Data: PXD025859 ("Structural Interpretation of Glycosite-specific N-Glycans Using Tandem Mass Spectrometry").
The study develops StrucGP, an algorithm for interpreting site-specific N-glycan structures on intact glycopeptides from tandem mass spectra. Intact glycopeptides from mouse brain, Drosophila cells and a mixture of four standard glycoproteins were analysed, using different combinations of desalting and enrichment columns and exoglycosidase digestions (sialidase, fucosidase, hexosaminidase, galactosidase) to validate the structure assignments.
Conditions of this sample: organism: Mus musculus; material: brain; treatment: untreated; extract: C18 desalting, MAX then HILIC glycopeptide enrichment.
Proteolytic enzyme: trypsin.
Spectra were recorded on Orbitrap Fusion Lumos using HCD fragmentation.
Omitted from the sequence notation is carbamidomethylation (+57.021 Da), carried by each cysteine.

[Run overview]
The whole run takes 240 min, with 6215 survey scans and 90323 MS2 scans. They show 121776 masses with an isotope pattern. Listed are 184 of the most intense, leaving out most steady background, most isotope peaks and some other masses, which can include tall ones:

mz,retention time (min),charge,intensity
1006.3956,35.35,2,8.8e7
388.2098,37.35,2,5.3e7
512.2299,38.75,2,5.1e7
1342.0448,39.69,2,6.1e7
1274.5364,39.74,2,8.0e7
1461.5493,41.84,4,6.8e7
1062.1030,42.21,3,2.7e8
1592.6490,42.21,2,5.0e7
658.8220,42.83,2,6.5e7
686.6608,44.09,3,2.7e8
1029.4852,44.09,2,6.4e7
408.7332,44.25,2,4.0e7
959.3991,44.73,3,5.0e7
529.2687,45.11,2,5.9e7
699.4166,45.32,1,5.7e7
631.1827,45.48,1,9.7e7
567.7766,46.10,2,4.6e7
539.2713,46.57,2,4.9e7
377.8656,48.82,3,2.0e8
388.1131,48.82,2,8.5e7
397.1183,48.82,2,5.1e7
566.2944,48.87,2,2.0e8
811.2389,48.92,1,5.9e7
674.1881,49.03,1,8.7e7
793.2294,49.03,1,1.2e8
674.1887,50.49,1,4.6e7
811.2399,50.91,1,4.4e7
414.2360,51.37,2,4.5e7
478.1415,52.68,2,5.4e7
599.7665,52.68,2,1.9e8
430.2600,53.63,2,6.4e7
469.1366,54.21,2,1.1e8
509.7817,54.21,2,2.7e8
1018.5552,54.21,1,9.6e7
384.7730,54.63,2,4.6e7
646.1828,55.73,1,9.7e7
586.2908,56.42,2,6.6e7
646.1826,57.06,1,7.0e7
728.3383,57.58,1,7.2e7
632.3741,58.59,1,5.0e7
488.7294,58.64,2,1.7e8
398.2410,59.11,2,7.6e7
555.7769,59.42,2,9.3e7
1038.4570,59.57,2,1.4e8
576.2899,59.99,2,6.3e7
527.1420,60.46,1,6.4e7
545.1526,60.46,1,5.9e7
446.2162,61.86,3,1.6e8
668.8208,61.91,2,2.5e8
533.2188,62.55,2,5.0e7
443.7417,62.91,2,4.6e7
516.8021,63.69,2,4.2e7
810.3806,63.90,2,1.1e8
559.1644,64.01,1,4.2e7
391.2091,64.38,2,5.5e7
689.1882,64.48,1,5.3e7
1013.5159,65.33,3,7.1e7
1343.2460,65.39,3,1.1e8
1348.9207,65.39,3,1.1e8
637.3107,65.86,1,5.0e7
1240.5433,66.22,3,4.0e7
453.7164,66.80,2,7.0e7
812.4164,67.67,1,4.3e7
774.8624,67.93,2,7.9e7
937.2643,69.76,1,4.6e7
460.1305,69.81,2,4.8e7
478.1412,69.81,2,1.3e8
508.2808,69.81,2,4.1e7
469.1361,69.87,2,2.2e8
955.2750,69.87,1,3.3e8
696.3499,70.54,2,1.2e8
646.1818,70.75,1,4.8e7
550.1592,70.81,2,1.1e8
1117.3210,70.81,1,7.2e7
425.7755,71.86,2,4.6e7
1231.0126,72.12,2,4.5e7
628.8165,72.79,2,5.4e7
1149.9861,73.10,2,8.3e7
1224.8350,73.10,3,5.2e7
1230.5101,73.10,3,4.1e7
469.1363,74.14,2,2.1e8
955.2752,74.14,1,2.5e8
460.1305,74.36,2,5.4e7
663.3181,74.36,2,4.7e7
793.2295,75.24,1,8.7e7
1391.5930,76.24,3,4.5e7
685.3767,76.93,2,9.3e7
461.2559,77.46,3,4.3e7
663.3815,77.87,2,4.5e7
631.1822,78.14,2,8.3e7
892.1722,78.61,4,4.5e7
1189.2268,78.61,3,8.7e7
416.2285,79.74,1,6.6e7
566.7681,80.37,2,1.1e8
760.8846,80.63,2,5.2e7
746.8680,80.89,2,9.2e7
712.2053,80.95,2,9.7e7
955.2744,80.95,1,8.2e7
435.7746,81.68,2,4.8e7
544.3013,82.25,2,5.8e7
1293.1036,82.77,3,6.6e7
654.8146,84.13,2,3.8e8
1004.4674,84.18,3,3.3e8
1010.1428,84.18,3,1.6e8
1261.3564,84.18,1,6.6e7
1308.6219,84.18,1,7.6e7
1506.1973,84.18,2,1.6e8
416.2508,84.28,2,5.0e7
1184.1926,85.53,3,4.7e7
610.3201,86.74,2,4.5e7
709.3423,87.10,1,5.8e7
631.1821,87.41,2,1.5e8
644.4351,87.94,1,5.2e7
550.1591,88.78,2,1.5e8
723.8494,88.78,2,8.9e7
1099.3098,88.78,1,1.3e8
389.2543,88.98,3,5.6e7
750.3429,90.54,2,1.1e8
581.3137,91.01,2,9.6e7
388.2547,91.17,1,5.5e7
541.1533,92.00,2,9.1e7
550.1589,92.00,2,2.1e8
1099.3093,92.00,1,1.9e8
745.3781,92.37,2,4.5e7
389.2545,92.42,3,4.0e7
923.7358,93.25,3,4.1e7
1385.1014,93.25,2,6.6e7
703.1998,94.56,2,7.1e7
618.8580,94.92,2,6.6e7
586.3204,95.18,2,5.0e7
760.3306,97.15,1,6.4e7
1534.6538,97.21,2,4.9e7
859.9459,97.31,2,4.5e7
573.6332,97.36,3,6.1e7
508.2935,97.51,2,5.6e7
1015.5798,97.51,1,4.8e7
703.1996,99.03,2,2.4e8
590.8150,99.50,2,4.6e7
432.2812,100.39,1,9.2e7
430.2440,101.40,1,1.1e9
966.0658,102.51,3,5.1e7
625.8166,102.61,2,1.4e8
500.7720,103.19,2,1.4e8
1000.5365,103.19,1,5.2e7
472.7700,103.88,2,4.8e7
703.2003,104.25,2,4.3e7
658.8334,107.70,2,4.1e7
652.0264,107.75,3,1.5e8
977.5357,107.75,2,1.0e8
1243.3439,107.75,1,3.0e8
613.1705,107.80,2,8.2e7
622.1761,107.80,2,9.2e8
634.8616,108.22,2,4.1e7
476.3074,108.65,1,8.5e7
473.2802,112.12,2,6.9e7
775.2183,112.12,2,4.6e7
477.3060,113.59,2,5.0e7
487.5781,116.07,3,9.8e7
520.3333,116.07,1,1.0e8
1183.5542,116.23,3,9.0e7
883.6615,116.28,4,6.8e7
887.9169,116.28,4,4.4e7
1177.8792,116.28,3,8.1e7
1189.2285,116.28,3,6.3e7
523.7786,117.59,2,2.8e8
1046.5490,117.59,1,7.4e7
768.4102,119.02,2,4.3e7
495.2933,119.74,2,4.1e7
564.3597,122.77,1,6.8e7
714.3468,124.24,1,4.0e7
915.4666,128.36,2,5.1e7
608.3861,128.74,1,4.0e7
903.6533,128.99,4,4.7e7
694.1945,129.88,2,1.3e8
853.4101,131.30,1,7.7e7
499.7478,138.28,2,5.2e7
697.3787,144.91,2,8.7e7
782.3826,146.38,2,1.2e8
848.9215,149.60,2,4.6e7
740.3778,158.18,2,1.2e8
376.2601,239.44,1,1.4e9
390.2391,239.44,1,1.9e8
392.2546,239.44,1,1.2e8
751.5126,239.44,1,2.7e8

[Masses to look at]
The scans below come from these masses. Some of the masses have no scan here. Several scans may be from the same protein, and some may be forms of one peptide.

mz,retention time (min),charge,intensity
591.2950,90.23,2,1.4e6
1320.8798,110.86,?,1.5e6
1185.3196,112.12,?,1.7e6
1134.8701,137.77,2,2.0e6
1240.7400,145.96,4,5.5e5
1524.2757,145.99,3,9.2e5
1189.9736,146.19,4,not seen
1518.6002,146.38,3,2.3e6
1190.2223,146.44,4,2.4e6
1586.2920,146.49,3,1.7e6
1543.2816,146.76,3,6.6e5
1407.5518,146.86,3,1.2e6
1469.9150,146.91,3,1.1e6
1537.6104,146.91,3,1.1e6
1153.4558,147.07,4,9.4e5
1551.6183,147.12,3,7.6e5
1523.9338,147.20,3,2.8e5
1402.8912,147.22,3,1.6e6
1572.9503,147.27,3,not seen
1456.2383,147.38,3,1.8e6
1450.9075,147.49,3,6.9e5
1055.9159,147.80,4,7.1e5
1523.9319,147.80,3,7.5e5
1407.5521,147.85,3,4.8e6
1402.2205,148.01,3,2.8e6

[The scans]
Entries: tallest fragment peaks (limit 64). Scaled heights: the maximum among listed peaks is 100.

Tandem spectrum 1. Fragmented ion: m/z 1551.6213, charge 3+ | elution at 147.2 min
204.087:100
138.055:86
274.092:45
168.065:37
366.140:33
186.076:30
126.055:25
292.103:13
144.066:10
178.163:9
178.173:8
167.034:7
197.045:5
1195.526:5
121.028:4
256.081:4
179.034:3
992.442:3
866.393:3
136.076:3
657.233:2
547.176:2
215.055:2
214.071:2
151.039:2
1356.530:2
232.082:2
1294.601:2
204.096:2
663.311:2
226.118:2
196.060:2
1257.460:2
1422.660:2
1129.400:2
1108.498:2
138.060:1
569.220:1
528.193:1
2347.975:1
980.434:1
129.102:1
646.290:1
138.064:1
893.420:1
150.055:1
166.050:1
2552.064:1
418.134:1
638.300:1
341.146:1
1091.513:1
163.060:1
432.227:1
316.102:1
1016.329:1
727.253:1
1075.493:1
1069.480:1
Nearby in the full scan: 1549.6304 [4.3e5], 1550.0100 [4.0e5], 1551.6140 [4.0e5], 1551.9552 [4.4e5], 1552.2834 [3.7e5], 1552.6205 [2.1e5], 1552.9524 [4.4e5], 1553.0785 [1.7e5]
Possible identities: not identified

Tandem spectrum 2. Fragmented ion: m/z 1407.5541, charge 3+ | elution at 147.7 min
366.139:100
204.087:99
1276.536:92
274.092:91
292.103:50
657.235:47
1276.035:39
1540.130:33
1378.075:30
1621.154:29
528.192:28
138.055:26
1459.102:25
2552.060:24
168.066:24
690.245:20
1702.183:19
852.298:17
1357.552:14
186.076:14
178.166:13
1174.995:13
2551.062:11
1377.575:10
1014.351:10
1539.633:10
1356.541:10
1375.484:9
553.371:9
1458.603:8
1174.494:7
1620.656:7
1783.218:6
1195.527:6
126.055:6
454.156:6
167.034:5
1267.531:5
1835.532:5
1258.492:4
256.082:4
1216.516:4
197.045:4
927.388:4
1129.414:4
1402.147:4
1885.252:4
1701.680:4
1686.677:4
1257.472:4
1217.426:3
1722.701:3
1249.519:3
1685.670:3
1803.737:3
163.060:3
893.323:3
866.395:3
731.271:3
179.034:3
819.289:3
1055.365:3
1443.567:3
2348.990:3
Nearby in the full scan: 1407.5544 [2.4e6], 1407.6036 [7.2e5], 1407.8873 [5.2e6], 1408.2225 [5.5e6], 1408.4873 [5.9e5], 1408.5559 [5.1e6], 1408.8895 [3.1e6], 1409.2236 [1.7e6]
Possible identities:
* DEGDYFCELQVSGANPMSSNK carrying about 1873 Da of N-glycan of unsettled composition (0.90)
Assigned peaks:
b9	1129.414
b10	1257.472
b11	1356.541
b12	1443.567
b15	1685.670
oxonium HexNAc fragment	138.055
oxonium HexNAc-2H2O	168.066
oxonium HexNAc-H2O	186.076
oxonium HexNAc	204.087
oxonium NeuAc-H2O	274.092
oxonium NeuAc	292.103
oxonium HexHexNAc	366.139
oxonium Hex2HexNAc	528.192
oxonium HexHexNAcNeuAc	657.235
Y0^2	1174.494
Y1^2	1276.035
Y2^2	1377.575
Y3^2	1458.603
Y4^2	1539.633
Y5^2	1620.656
Y1	2551.062
Y0^2 13C	1174.995
Y1^2 13C	1276.536
b11 13C	1357.552
Y2^2 13C	1378.075
Y3^2 13C	1459.102
Y4^2 13C	1540.130
b15 13C	1686.677
Y1 13C	2552.060

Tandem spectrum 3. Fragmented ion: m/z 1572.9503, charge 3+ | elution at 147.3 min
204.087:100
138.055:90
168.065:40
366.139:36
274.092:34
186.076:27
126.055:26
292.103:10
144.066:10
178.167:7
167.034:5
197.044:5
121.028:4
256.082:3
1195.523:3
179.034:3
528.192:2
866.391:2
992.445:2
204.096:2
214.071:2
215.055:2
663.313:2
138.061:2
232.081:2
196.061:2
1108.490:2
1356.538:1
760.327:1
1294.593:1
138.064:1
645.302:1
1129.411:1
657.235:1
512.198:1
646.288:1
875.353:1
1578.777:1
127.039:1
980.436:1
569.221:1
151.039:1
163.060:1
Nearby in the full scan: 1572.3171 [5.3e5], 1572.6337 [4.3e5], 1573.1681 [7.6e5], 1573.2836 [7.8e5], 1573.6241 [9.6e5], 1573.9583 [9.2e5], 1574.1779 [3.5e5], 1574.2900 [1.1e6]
Possible identities: no reliable match

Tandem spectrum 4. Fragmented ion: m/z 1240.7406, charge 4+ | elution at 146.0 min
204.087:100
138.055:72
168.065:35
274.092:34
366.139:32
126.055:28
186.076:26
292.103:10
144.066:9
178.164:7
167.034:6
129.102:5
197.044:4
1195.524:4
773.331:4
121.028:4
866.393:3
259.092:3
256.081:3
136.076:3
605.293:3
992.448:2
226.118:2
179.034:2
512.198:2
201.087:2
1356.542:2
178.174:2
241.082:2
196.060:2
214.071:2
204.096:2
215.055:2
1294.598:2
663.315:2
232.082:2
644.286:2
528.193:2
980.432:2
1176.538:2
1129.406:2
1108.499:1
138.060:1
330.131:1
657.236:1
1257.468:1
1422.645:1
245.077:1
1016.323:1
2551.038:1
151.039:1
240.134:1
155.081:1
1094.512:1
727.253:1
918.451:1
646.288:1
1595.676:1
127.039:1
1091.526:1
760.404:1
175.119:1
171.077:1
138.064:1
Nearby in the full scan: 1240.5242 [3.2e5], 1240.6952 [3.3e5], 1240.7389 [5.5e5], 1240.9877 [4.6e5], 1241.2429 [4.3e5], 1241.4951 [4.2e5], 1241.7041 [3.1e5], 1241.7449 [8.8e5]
Possible identities: none found

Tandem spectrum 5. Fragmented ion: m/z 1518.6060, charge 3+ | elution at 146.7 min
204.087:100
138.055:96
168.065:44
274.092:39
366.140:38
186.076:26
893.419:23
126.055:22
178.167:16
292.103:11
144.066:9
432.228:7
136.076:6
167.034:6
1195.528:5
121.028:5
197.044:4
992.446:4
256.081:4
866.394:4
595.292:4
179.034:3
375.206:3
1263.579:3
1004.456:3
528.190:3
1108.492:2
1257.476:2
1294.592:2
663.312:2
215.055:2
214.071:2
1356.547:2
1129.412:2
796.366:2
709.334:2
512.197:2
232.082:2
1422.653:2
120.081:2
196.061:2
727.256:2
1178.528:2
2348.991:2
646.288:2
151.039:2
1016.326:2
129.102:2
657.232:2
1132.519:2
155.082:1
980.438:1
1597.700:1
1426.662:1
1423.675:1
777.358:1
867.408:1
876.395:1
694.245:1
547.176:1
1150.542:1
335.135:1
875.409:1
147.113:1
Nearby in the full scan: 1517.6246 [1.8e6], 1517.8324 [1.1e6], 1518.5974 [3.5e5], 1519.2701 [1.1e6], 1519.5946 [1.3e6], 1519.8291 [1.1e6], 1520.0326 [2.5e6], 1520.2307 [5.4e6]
Possible identities: no reliable match

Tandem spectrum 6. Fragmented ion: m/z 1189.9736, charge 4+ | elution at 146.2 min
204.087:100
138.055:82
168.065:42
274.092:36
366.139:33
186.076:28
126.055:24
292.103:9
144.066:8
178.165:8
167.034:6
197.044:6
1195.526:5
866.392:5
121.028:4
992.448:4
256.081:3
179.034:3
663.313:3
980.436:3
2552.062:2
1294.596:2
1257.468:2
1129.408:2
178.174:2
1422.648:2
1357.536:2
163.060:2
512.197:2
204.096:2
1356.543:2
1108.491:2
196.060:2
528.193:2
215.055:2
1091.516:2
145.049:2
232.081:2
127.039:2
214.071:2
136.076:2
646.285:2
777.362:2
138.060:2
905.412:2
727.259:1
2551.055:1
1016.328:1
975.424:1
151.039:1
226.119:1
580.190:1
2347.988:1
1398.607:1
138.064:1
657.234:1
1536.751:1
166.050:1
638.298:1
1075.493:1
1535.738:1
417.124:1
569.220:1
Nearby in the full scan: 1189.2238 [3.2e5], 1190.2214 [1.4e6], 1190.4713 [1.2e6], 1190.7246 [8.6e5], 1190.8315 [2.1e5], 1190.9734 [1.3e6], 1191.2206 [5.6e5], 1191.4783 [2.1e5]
Possible identities:
* DEGDYFCELQVSGANPMSSNK plus an N-glycan near 2409 Da; its composition is open (0.90)
Assigned peaks:
y6	663.313
y7	777.362
y9	905.412
y10	992.448
y11	1091.516
b4	417.124
b5	580.190
b6	727.259
b8	1016.328
b9	1129.408
b10	1257.468
b11	1356.543
y6-NH3	646.285
y10-NH3	975.424
oxonium HexNAc fragment	138.055
oxonium HexNAc fragment	144.066
oxonium HexNAc-2H2O	168.065
oxonium HexNAc-H2O	186.076
oxonium HexNAc	204.087
oxonium NeuAc-H2O	274.092
oxonium NeuAc	292.103
oxonium HexHexNAc	366.139
oxonium HexHexNAcFuc	512.197
oxonium Hex2HexNAc	528.193
oxonium HexHexNAcNeuAc	657.234
Y0	2347.988
Y1	2551.055
Imm-Y	136.076
b11 13C	1357.536
Y1 13C	2552.062

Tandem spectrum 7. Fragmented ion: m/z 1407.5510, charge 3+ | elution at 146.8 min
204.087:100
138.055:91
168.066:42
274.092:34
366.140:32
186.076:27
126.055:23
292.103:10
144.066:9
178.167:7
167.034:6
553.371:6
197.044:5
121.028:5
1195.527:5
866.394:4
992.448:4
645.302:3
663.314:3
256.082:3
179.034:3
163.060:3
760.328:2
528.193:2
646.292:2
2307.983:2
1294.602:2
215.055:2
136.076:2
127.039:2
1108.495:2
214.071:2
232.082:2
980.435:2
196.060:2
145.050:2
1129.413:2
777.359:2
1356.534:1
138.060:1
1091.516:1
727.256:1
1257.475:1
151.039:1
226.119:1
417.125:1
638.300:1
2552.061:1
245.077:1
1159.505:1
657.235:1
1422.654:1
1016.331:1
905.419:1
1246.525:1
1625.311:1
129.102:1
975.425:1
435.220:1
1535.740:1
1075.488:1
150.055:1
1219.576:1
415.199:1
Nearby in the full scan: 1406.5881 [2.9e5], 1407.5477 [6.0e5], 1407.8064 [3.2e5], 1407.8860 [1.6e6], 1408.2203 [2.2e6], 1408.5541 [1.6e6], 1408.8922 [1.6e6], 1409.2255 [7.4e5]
Possible identities: not identified

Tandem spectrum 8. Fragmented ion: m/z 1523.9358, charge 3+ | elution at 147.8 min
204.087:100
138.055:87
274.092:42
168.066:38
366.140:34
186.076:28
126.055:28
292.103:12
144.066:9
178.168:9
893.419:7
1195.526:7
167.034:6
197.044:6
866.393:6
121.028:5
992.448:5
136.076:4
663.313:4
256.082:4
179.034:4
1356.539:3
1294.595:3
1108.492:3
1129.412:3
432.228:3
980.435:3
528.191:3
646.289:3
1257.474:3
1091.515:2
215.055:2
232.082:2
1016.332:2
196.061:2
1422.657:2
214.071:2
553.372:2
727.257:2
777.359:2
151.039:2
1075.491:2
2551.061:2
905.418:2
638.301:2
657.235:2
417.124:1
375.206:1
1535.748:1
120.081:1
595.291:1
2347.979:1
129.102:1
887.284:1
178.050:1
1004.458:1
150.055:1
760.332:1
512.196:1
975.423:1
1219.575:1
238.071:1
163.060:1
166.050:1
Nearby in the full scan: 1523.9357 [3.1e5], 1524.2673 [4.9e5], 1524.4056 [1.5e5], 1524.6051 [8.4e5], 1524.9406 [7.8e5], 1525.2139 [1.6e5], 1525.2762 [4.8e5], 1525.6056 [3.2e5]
Possible identities:
* DEGDYFCELQVSGANPMSSN(+2221.79)K (0.90)
Assigned peaks:
y6	663.313
y7	777.359
y9	905.418
y10	992.448
y11	1091.515
y12	1219.575
b4	417.124
b6	727.257
b7	887.284
b8	1016.332
b9	1129.412
b10	1257.474
b11	1356.539
y1-H2O	129.102
y6-NH3	646.289
y7-NH3	760.332
y10-NH3	975.423
oxonium HexNAc fragment	138.055
oxonium HexNAc fragment	144.066
oxonium HexNAc-2H2O	168.066
oxonium HexNAc-H2O	186.076
oxonium HexNAc	204.087
oxonium NeuAc-H2O	274.092
oxonium NeuAc	292.103
oxonium HexHexNAc	366.140
oxonium HexHexNAcFuc	512.196
oxonium Hex2HexNAc	528.191
oxonium HexHexNAcNeuAc	657.235
Y0	2347.979
Y1	2551.061
Imm-F	120.081
Imm-Y	136.076

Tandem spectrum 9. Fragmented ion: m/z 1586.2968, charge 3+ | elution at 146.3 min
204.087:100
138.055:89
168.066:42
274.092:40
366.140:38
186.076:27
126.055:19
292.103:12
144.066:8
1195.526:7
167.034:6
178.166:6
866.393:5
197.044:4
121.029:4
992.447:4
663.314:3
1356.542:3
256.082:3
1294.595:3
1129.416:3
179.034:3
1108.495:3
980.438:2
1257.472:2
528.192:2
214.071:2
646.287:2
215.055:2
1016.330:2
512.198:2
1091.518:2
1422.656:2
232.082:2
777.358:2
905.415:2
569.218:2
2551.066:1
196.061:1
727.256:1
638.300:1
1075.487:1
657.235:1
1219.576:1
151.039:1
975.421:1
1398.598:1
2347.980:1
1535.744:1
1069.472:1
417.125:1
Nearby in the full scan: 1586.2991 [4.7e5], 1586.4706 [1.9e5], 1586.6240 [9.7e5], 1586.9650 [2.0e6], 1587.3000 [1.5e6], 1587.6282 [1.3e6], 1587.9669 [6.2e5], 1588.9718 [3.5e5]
Possible identities:
* DEGDYFCELQVSGANPMSSNK, glycosylated (about 2409 Da of glycan, composition uncertain) (0.90)
Assigned peaks:
y6	663.314
y7	777.358
y9	905.415
y10	992.447
y11	1091.518
y12	1219.576
b4	417.125
b6	727.256
b8	1016.330
b9	1129.416
b10	1257.472
b11	1356.542
y6-NH3	646.287
y10-NH3	975.421
oxonium HexNAc fragment	138.055
oxonium HexNAc fragment	144.066
oxonium HexNAc-2H2O	168.066
oxonium HexNAc-H2O	186.076
oxonium HexNAc	204.087
oxonium NeuAc-H2O	274.092
oxonium NeuAc	292.103
oxonium HexHexNAc	366.140
oxonium HexHexNAcFuc	512.198
oxonium Hex2HexNAc	528.192
oxonium HexHexNAcNeuAc	657.235
Y0	2347.980
Y1	2551.066

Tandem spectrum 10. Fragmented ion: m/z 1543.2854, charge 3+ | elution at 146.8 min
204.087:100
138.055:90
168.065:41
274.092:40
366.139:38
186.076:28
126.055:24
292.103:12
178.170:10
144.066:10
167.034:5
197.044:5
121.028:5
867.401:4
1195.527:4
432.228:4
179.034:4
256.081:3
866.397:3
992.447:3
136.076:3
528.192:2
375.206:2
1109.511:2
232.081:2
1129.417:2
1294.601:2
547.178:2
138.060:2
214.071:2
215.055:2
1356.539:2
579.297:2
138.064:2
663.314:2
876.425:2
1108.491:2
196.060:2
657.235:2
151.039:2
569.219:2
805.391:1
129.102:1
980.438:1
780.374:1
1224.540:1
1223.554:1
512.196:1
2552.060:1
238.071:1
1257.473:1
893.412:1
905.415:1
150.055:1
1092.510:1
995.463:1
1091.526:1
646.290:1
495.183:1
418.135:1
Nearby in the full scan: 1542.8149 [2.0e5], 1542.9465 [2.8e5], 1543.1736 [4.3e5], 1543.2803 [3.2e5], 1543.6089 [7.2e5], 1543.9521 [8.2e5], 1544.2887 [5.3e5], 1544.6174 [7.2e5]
Possible identities: unknown

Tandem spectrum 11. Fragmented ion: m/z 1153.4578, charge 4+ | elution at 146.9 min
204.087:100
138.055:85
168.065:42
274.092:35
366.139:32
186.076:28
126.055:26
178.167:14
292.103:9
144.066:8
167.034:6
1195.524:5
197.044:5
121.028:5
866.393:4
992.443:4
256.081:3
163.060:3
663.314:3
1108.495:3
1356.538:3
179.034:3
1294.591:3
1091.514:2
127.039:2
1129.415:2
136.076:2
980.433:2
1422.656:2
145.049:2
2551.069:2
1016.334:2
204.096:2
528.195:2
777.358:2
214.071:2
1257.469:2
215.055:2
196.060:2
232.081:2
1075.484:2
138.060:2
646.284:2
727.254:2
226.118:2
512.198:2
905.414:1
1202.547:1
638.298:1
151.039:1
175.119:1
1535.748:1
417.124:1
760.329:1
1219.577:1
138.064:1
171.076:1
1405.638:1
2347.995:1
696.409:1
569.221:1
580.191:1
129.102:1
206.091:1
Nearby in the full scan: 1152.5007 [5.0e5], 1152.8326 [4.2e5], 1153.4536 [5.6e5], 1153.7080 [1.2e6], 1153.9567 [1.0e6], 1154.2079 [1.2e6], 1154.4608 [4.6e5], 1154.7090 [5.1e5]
Possible identities:
* DEGDYFCELQVSGANPMSSN(+2262.81)K (0.90)
Assigned peaks:
y6	663.314
y7	777.358
y9	905.414
y10	992.443
y11	1091.514
y12	1219.577
b4	417.124
b5	580.191
b6	727.254
b8	1016.334
b9	1129.415
b10	1257.469
b11	1356.538
y1-H2O	129.102
y6-NH3	646.284
y7-NH3	760.329
y12-NH3	1202.547
oxonium HexNAc fragment	138.055
oxonium HexNAc fragment	144.066
oxonium HexNAc-2H2O	168.065
oxonium HexNAc-H2O	186.076
oxonium HexNAc	204.087
oxonium NeuAc-H2O	274.092
oxonium NeuAc	292.103
oxonium HexHexNAc	366.139
oxonium HexHexNAcFuc	512.198
oxonium Hex2HexNAc	528.195
Y0	2347.995
Y1	2551.069
Imm-Y	136.076

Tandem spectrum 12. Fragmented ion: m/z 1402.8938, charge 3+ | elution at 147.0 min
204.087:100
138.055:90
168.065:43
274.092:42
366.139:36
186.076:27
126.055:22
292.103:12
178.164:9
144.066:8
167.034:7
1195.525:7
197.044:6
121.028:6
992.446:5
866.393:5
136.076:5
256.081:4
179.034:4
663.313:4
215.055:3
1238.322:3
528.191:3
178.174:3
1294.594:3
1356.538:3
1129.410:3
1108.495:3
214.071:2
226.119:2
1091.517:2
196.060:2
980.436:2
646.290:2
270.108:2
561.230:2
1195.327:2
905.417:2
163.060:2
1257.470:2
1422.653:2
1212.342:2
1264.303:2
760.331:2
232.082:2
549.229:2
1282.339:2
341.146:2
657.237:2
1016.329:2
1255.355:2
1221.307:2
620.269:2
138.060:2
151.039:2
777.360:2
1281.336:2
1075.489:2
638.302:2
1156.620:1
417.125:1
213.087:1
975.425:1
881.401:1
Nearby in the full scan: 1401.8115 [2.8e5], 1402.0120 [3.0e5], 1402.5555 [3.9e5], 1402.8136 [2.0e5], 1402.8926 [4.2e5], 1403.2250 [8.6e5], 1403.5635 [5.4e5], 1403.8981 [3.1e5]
Possible identities: not identified

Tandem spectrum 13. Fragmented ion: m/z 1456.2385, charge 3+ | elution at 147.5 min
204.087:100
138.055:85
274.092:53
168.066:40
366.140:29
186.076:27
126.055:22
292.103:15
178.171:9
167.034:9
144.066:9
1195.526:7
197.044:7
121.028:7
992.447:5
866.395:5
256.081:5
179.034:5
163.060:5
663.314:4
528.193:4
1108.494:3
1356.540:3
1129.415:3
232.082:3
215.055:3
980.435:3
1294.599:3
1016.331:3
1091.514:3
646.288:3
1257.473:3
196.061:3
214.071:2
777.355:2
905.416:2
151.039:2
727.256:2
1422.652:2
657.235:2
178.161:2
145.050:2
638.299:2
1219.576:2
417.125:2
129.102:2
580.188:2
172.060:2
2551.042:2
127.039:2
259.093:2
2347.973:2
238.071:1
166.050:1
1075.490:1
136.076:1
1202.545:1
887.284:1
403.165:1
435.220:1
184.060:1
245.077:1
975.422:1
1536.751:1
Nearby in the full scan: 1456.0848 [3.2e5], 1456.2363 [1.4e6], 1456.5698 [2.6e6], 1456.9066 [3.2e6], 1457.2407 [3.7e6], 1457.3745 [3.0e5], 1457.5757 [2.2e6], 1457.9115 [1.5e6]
Possible identities:
* DEGDYFCELQVSGANPMSSNK, glycosylated (about 2019 Da of glycan, composition uncertain) (0.90)
Assigned peaks:
y4	435.220
y6	663.314
y7	777.355
y9	905.416
y10	992.447
y11	1091.514
y12	1219.576
b2	245.077
b4	417.125
b5	580.188
b6	727.256
b7	887.284
b8	1016.331
b9	1129.415
b10	1257.473
b11	1356.540
y1-H2O	129.102
y6-NH3	646.288
y10-NH3	975.422
y12-NH3	1202.545
oxonium HexNAc fragment	138.055
oxonium HexNAc fragment	144.066
oxonium HexNAc-2H2O	168.066
oxonium HexNAc-H2O	186.076
oxonium HexNAc	204.087
oxonium NeuAc-H2O	274.092
oxonium NeuAc	292.103
oxonium HexHexNAc	366.140
oxonium Hex2HexNAc	528.193
oxonium HexHexNAcNeuAc	657.235
Y0	2347.973
Y1	2551.042
internal CEL	403.165
Imm-Y	136.076

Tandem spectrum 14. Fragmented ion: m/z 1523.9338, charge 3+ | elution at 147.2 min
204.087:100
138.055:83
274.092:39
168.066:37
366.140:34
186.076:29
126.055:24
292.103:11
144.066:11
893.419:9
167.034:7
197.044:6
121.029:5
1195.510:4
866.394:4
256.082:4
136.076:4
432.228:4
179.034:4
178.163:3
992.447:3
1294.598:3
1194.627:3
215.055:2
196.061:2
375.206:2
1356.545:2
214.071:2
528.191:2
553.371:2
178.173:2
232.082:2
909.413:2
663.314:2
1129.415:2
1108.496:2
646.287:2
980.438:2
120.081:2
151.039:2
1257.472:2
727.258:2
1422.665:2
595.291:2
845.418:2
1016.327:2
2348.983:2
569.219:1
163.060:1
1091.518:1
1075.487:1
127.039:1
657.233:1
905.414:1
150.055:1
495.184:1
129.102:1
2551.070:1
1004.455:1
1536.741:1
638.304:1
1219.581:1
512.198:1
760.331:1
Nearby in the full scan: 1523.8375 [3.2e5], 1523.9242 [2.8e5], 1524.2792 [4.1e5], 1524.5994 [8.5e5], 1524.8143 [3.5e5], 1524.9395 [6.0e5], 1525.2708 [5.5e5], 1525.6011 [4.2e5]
Possible identities: unknown

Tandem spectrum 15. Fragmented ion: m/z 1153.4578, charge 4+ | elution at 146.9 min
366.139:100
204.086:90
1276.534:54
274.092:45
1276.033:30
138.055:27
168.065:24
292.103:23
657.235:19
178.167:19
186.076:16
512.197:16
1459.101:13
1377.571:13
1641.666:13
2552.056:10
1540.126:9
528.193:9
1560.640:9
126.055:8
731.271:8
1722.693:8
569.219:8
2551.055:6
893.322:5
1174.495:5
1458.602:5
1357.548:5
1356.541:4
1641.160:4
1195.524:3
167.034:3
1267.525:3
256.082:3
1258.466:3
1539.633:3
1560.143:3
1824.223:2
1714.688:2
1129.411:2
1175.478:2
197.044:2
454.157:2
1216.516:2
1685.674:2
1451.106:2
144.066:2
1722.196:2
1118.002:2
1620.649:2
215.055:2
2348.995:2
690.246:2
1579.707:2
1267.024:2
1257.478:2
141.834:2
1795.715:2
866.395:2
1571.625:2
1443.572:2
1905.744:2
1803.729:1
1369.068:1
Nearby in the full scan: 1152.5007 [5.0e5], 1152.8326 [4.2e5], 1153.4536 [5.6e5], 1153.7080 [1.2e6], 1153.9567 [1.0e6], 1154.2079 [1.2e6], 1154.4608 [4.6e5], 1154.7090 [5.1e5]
Possible identities:
* DEGDYFCELQVSGANPMSSN(+2262.81)K (0.90)
Assigned peaks:
b9	1129.411
b10	1257.478
b11	1356.541
b12	1443.572
b14	1571.625
b15	1685.674
oxonium HexNAc fragment	138.055
oxonium HexNAc fragment	144.066
oxonium HexNAc-2H2O	168.065
oxonium HexNAc-H2O	186.076
oxonium HexNAc	204.086
oxonium NeuAc-H2O	274.092
oxonium NeuAc	292.103
oxonium HexHexNAc	366.139
oxonium HexHexNAcFuc	512.197
oxonium Hex2HexNAc	528.193
oxonium HexHexNAcNeuAc	657.235
Y0^2	1174.495
Y1^2	1276.033
Y2^2	1377.571
Y3^2	1458.602
Y4^2	1539.633
Y5^2	1620.649
Y1	2551.055
Y1^2 13C	1276.534
b11 13C	1357.548
Y3^2 13C	1459.101
Y4^2 13C	1540.126
Y1 13C	2552.056

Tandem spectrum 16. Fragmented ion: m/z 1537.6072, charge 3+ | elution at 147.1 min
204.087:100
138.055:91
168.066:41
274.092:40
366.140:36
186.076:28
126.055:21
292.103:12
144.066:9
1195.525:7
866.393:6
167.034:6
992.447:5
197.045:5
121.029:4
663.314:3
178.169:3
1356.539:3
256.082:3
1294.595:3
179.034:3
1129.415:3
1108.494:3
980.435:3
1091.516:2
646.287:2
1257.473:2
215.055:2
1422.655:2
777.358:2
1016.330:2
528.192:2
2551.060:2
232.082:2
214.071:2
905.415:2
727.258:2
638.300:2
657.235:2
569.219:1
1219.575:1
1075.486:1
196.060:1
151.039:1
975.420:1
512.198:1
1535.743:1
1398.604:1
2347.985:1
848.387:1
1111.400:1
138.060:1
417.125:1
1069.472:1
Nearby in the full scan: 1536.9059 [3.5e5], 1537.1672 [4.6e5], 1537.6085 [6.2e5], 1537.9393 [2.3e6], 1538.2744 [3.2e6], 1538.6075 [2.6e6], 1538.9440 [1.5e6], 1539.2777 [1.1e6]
Possible identities:
* DEGDYFCELQVSGANPMSSN(+2262.81)K (0.90)
Assigned peaks:
y6	663.314
y7	777.358
y8	848.387
y9	905.415
y10	992.447
y11	1091.516
y12	1219.575
b4	417.125
b6	727.258
b8	1016.330
b9	1129.415
b10	1257.473
b11	1356.539
y6-NH3	646.287
y10-NH3	975.420
b9-H2O	1111.400
oxonium HexNAc fragment	138.055
oxonium HexNAc fragment	144.066
oxonium HexNAc-2H2O	168.066
oxonium HexNAc-H2O	186.076
oxonium HexNAc	204.087
oxonium NeuAc-H2O	274.092
oxonium NeuAc	292.103
oxonium HexHexNAc	366.140
oxonium HexHexNAcFuc	512.198
oxonium Hex2HexNAc	528.192
oxonium HexHexNAcNeuAc	657.235
Y0	2347.985
Y1	2551.060

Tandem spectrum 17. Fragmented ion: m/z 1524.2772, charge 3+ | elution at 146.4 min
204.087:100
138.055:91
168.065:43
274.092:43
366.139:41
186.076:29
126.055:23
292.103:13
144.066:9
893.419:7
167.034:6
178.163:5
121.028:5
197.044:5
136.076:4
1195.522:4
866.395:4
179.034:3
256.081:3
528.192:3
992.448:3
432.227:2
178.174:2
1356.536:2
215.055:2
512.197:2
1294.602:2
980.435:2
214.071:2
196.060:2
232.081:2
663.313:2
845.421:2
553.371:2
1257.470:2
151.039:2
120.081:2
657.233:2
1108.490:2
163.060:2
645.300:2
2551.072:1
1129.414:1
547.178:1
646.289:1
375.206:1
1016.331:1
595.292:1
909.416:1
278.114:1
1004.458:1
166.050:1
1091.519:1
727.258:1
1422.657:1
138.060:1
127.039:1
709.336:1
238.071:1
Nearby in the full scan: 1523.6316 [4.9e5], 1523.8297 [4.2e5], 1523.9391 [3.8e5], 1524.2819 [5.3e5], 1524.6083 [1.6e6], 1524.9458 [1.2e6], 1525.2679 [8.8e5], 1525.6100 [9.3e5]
Possible identities: not identified

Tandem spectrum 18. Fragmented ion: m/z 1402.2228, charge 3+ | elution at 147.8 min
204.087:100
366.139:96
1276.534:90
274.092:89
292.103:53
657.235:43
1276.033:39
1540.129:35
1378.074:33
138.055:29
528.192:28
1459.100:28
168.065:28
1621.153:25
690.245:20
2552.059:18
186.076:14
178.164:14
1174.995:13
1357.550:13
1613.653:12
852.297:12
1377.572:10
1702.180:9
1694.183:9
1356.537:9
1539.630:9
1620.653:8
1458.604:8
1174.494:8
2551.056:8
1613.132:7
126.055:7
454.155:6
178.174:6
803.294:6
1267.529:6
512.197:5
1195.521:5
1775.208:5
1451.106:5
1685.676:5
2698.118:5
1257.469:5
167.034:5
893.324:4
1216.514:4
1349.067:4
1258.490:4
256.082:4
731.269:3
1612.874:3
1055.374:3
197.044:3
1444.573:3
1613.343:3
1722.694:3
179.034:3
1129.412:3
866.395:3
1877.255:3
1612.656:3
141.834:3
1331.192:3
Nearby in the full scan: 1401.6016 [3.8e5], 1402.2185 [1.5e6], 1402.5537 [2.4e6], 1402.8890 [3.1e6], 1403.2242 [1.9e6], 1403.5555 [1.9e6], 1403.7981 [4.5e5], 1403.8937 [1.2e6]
Possible identities:
* DEGDYFCELQVSGANPMSSN(+1856.66)K (0.90)
Assigned peaks:
b9	1129.412
b10	1257.469
b11	1356.537
b15	1685.676
oxonium HexNAc fragment	138.055
oxonium HexNAc-2H2O	168.065
oxonium HexNAc-H2O	186.076
oxonium HexNAc	204.087
oxonium NeuAc-H2O	274.092
oxonium NeuAc	292.103
oxonium HexHexNAc	366.139
oxonium HexHexNAcFuc	512.197
oxonium Hex2HexNAc	528.192
oxonium HexHexNAcNeuAc	657.235
Y0^2	1174.494
Y1^2	1276.033
Y1+Fuc^2	1349.067
Y2^2	1377.572
Y3^2	1458.604
Y4^2	1539.630
Y5^2	1620.653
Y1	2551.056
Y0^2 13C	1174.995
Y1^2 13C	1276.534
b11 13C	1357.550
Y2^2 13C	1378.074
Y5^2 13C	1621.153
Y1 13C	2552.059

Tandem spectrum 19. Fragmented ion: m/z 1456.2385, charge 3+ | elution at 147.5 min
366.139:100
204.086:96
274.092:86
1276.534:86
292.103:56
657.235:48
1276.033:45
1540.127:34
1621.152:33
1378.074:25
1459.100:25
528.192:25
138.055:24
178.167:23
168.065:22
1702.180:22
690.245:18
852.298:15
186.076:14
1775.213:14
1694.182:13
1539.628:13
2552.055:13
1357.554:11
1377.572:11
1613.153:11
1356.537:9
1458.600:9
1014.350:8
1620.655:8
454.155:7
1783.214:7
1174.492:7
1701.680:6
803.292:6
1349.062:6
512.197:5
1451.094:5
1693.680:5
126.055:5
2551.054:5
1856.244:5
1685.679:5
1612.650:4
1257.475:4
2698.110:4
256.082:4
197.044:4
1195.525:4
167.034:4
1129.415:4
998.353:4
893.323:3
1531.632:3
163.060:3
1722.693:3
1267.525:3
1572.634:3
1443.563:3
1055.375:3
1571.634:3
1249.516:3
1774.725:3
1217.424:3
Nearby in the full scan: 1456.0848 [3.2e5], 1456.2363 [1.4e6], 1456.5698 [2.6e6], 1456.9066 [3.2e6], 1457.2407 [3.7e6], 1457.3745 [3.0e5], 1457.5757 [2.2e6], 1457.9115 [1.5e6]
Possible identities:
* DEGDYFCELQVSGANPMSSN(+2018.71)K (0.90)
Assigned peaks:
b9	1129.415
b10	1257.475
b11	1356.537
b12	1443.563
b14	1571.634
b15	1685.679
oxonium HexNAc fragment	138.055
oxonium HexNAc-2H2O	168.065
oxonium HexNAc-H2O	186.076
oxonium HexNAc	204.086
oxonium NeuAc-H2O	274.092
oxonium NeuAc	292.103
oxonium HexHexNAc	366.139
oxonium HexHexNAcFuc	512.197
oxonium Hex2HexNAc	528.192
oxonium HexHexNAcNeuAc	657.235
Y0^2	1174.492
Y1^2	1276.033
Y1+Fuc^2	1349.062
Y2^2	1377.572
Y3^2	1458.600
Y4^2	1539.628
Y5^2	1620.655
Y1	2551.054
Y1^2 13C	1276.534
Y2^2 13C	1378.074
Y3^2 13C	1459.100
Y4^2 13C	1540.127
b14 13C	1572.634
Y1 13C	2552.055

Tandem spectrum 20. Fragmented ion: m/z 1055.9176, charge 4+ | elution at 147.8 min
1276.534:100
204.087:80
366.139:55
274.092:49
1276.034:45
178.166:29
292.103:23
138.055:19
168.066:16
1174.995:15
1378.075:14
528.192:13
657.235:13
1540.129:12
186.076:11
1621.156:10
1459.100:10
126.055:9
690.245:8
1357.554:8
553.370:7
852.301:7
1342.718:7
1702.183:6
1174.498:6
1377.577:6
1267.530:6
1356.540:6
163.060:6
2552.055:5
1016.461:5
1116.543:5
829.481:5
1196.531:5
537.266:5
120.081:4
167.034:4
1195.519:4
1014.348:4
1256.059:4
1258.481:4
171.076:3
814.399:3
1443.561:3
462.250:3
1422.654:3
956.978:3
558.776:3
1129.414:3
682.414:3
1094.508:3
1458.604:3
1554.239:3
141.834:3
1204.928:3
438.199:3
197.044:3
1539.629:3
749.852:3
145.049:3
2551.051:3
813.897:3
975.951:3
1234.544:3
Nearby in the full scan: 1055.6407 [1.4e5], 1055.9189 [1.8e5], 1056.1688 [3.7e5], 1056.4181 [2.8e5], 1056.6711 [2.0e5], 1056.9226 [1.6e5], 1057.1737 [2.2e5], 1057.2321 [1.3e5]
Possible identities: none found

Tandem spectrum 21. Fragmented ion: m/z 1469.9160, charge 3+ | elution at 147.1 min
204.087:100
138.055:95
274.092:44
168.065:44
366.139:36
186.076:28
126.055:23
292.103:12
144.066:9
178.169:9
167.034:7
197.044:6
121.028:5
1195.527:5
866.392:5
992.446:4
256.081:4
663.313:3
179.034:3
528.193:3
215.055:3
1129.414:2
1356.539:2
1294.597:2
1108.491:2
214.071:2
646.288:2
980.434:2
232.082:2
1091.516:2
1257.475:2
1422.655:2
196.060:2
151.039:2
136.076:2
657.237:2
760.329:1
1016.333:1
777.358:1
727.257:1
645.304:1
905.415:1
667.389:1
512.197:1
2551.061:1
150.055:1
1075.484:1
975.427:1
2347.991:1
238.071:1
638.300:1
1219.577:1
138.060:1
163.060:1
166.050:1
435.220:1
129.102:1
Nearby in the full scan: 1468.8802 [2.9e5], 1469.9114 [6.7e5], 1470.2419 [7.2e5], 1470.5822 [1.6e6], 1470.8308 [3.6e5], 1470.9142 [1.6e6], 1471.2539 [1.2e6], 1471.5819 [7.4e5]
Possible identities:
* DEGDYFCELQVSGANPMSSN(+2059.73)K (0.90)
Assigned peaks:
y4	435.220
y6	663.313
y7	777.358
y9	905.415
y10	992.446
y11	1091.516
y12	1219.577
b6	727.257
b8	1016.333
b9	1129.414
b10	1257.475
b11	1356.539
y1-H2O	129.102
y6-H2O	645.304
y6-NH3	646.288
y7-NH3	760.329
y10-NH3	975.427
oxonium HexNAc fragment	138.055
oxonium HexNAc fragment	144.066
oxonium HexNAc-2H2O	168.065
oxonium HexNAc-H2O	186.076
oxonium HexNAc	204.087
oxonium NeuAc-H2O	274.092
oxonium NeuAc	292.103
oxonium HexHexNAc	366.139
oxonium HexHexNAcFuc	512.197
oxonium Hex2HexNAc	528.193
oxonium HexHexNAcNeuAc	657.237
Y0	2347.991
Y1	2551.061
Imm-Y	136.076

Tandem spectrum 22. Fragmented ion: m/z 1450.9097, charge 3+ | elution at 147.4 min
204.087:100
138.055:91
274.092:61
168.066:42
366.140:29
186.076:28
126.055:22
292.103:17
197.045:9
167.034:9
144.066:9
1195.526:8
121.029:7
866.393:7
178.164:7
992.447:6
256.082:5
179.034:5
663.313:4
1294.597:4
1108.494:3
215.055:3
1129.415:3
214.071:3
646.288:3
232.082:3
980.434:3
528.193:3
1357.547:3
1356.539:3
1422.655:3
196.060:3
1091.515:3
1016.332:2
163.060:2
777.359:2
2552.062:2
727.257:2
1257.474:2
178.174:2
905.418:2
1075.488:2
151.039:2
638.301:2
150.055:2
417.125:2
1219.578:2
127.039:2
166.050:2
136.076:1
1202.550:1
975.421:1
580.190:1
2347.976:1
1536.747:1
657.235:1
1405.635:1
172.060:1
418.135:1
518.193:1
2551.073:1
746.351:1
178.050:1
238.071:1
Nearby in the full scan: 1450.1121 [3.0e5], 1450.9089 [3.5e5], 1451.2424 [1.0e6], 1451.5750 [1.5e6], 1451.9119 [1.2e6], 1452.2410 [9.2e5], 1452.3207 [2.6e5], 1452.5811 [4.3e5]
Possible identities:
* DEGDYFCELQVSGANPMSSNK, glycosylated (about 2003 Da of glycan, composition uncertain) (0.90)
Assigned peaks:
y6	663.313
y7	777.359
y9	905.418
y10	992.447
y11	1091.515
y12	1219.578
b4	417.125
b5	580.190
b6	727.257
b8	1016.332
b9	1129.415
b10	1257.474
b11	1356.539
y6-NH3	646.288
y10-NH3	975.421
y12-NH3	1202.550
oxonium HexNAc fragment	138.055
oxonium HexNAc fragment	144.066
oxonium HexNAc-2H2O	168.066
oxonium HexNAc-H2O	186.076
oxonium HexNAc	204.087
oxonium NeuAc-H2O	274.092
oxonium NeuAc	292.103
oxonium HexHexNAc	366.140
oxonium Hex2HexNAc	528.193
oxonium HexHexNAcNeuAc	657.235
Y0	2347.976
Y1	2551.073
Imm-Y	136.076
b11 13C	1357.547
Y1 13C	2552.062

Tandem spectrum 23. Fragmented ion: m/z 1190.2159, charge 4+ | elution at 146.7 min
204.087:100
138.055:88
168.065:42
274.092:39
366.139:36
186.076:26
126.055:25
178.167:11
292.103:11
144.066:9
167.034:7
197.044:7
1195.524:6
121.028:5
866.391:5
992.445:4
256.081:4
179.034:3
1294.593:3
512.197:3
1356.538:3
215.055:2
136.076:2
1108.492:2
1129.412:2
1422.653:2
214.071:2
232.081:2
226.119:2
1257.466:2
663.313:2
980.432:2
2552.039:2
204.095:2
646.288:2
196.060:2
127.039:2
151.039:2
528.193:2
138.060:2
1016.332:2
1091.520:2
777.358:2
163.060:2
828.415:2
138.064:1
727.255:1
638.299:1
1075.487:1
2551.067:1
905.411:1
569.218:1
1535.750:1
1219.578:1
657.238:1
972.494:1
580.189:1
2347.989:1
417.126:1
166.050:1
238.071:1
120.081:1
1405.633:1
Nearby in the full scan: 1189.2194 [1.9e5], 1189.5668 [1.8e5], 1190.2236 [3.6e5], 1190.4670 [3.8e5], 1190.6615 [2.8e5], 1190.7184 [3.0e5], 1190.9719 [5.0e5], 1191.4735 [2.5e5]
Possible identities:
* DEGDYFCELQVSGANPMSSNK plus an N-glycan near 2409 Da; its composition is open, taking the precursor as the M+1 isotope peak (0.90)
Assigned peaks:
y6	663.313
y7	777.358
y9	905.411
y10	992.445
y11	1091.520
y12	1219.578
b4	417.126
b5	580.189
b6	727.255
b8	1016.332
b9	1129.412
b10	1257.466
b11	1356.538
y6-NH3	646.288
oxonium HexNAc fragment	138.055
oxonium HexNAc fragment	144.066
oxonium HexNAc-2H2O	168.065
oxonium HexNAc-H2O	186.076
oxonium HexNAc	204.087
oxonium NeuAc-H2O	274.092
oxonium NeuAc	292.103
oxonium HexHexNAc	366.139
oxonium HexHexNAcFuc	512.197
oxonium Hex2HexNAc	528.193
oxonium HexHexNAcNeuAc	657.238
Y0	2347.989
Y1	2551.067
Imm-F	120.081
Imm-Y	136.076

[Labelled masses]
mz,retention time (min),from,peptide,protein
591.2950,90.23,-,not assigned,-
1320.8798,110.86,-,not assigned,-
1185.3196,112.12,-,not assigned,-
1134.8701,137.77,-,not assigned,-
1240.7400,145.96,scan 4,not assigned,-
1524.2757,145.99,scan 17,not assigned,-
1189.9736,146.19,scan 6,"DEGDYFCELQVSGANPMSSNK with an N-glycan of about 2409 Da, composition not settled",Thy1
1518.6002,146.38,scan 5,not assigned,-
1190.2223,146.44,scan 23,"DEGDYFCELQVSGANPMSSNK, glycosylated (about 2409 Da of glycan, composition uncertain), taking the precursor as the M+1 isotope peak",Thy1
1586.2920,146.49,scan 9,"DEGDYFCELQVSGANPMSSNK with an N-glycan of about 2409 Da, composition not settled",Thy1
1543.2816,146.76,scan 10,not assigned,-
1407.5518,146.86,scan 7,not assigned,-
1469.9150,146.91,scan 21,DEGDYFCELQVSGANPMSSN(+2059.73)K,Thy1
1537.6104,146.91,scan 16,DEGDYFCELQVSGANPMSSN(+2262.81)K,Thy1
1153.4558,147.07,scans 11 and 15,DEGDYFCELQVSGANPMSSN(+2262.81)K,Thy1
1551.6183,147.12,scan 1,not assigned,-
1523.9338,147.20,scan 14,not assigned,-
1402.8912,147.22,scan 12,not assigned,-
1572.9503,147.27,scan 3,not assigned,-
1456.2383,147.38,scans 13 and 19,DEGDYFCELQVSGANPMSSNK carrying about 2019 Da of N-glycan of unsettled composition,Thy1
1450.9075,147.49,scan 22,DEGDYFCELQVSGANPMSSNK carrying about 2003 Da of N-glycan of unsettled composition,Thy1
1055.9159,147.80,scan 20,not assigned,-
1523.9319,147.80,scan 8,DEGDYFCELQVSGANPMSSN(+2221.79)K,Thy1
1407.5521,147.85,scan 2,"DEGDYFCELQVSGANPMSSNK with an N-glycan of about 1873 Da, composition not settled",Thy1
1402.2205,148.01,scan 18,DEGDYFCELQVSGANPMSSN(+1856.66)K,Thy1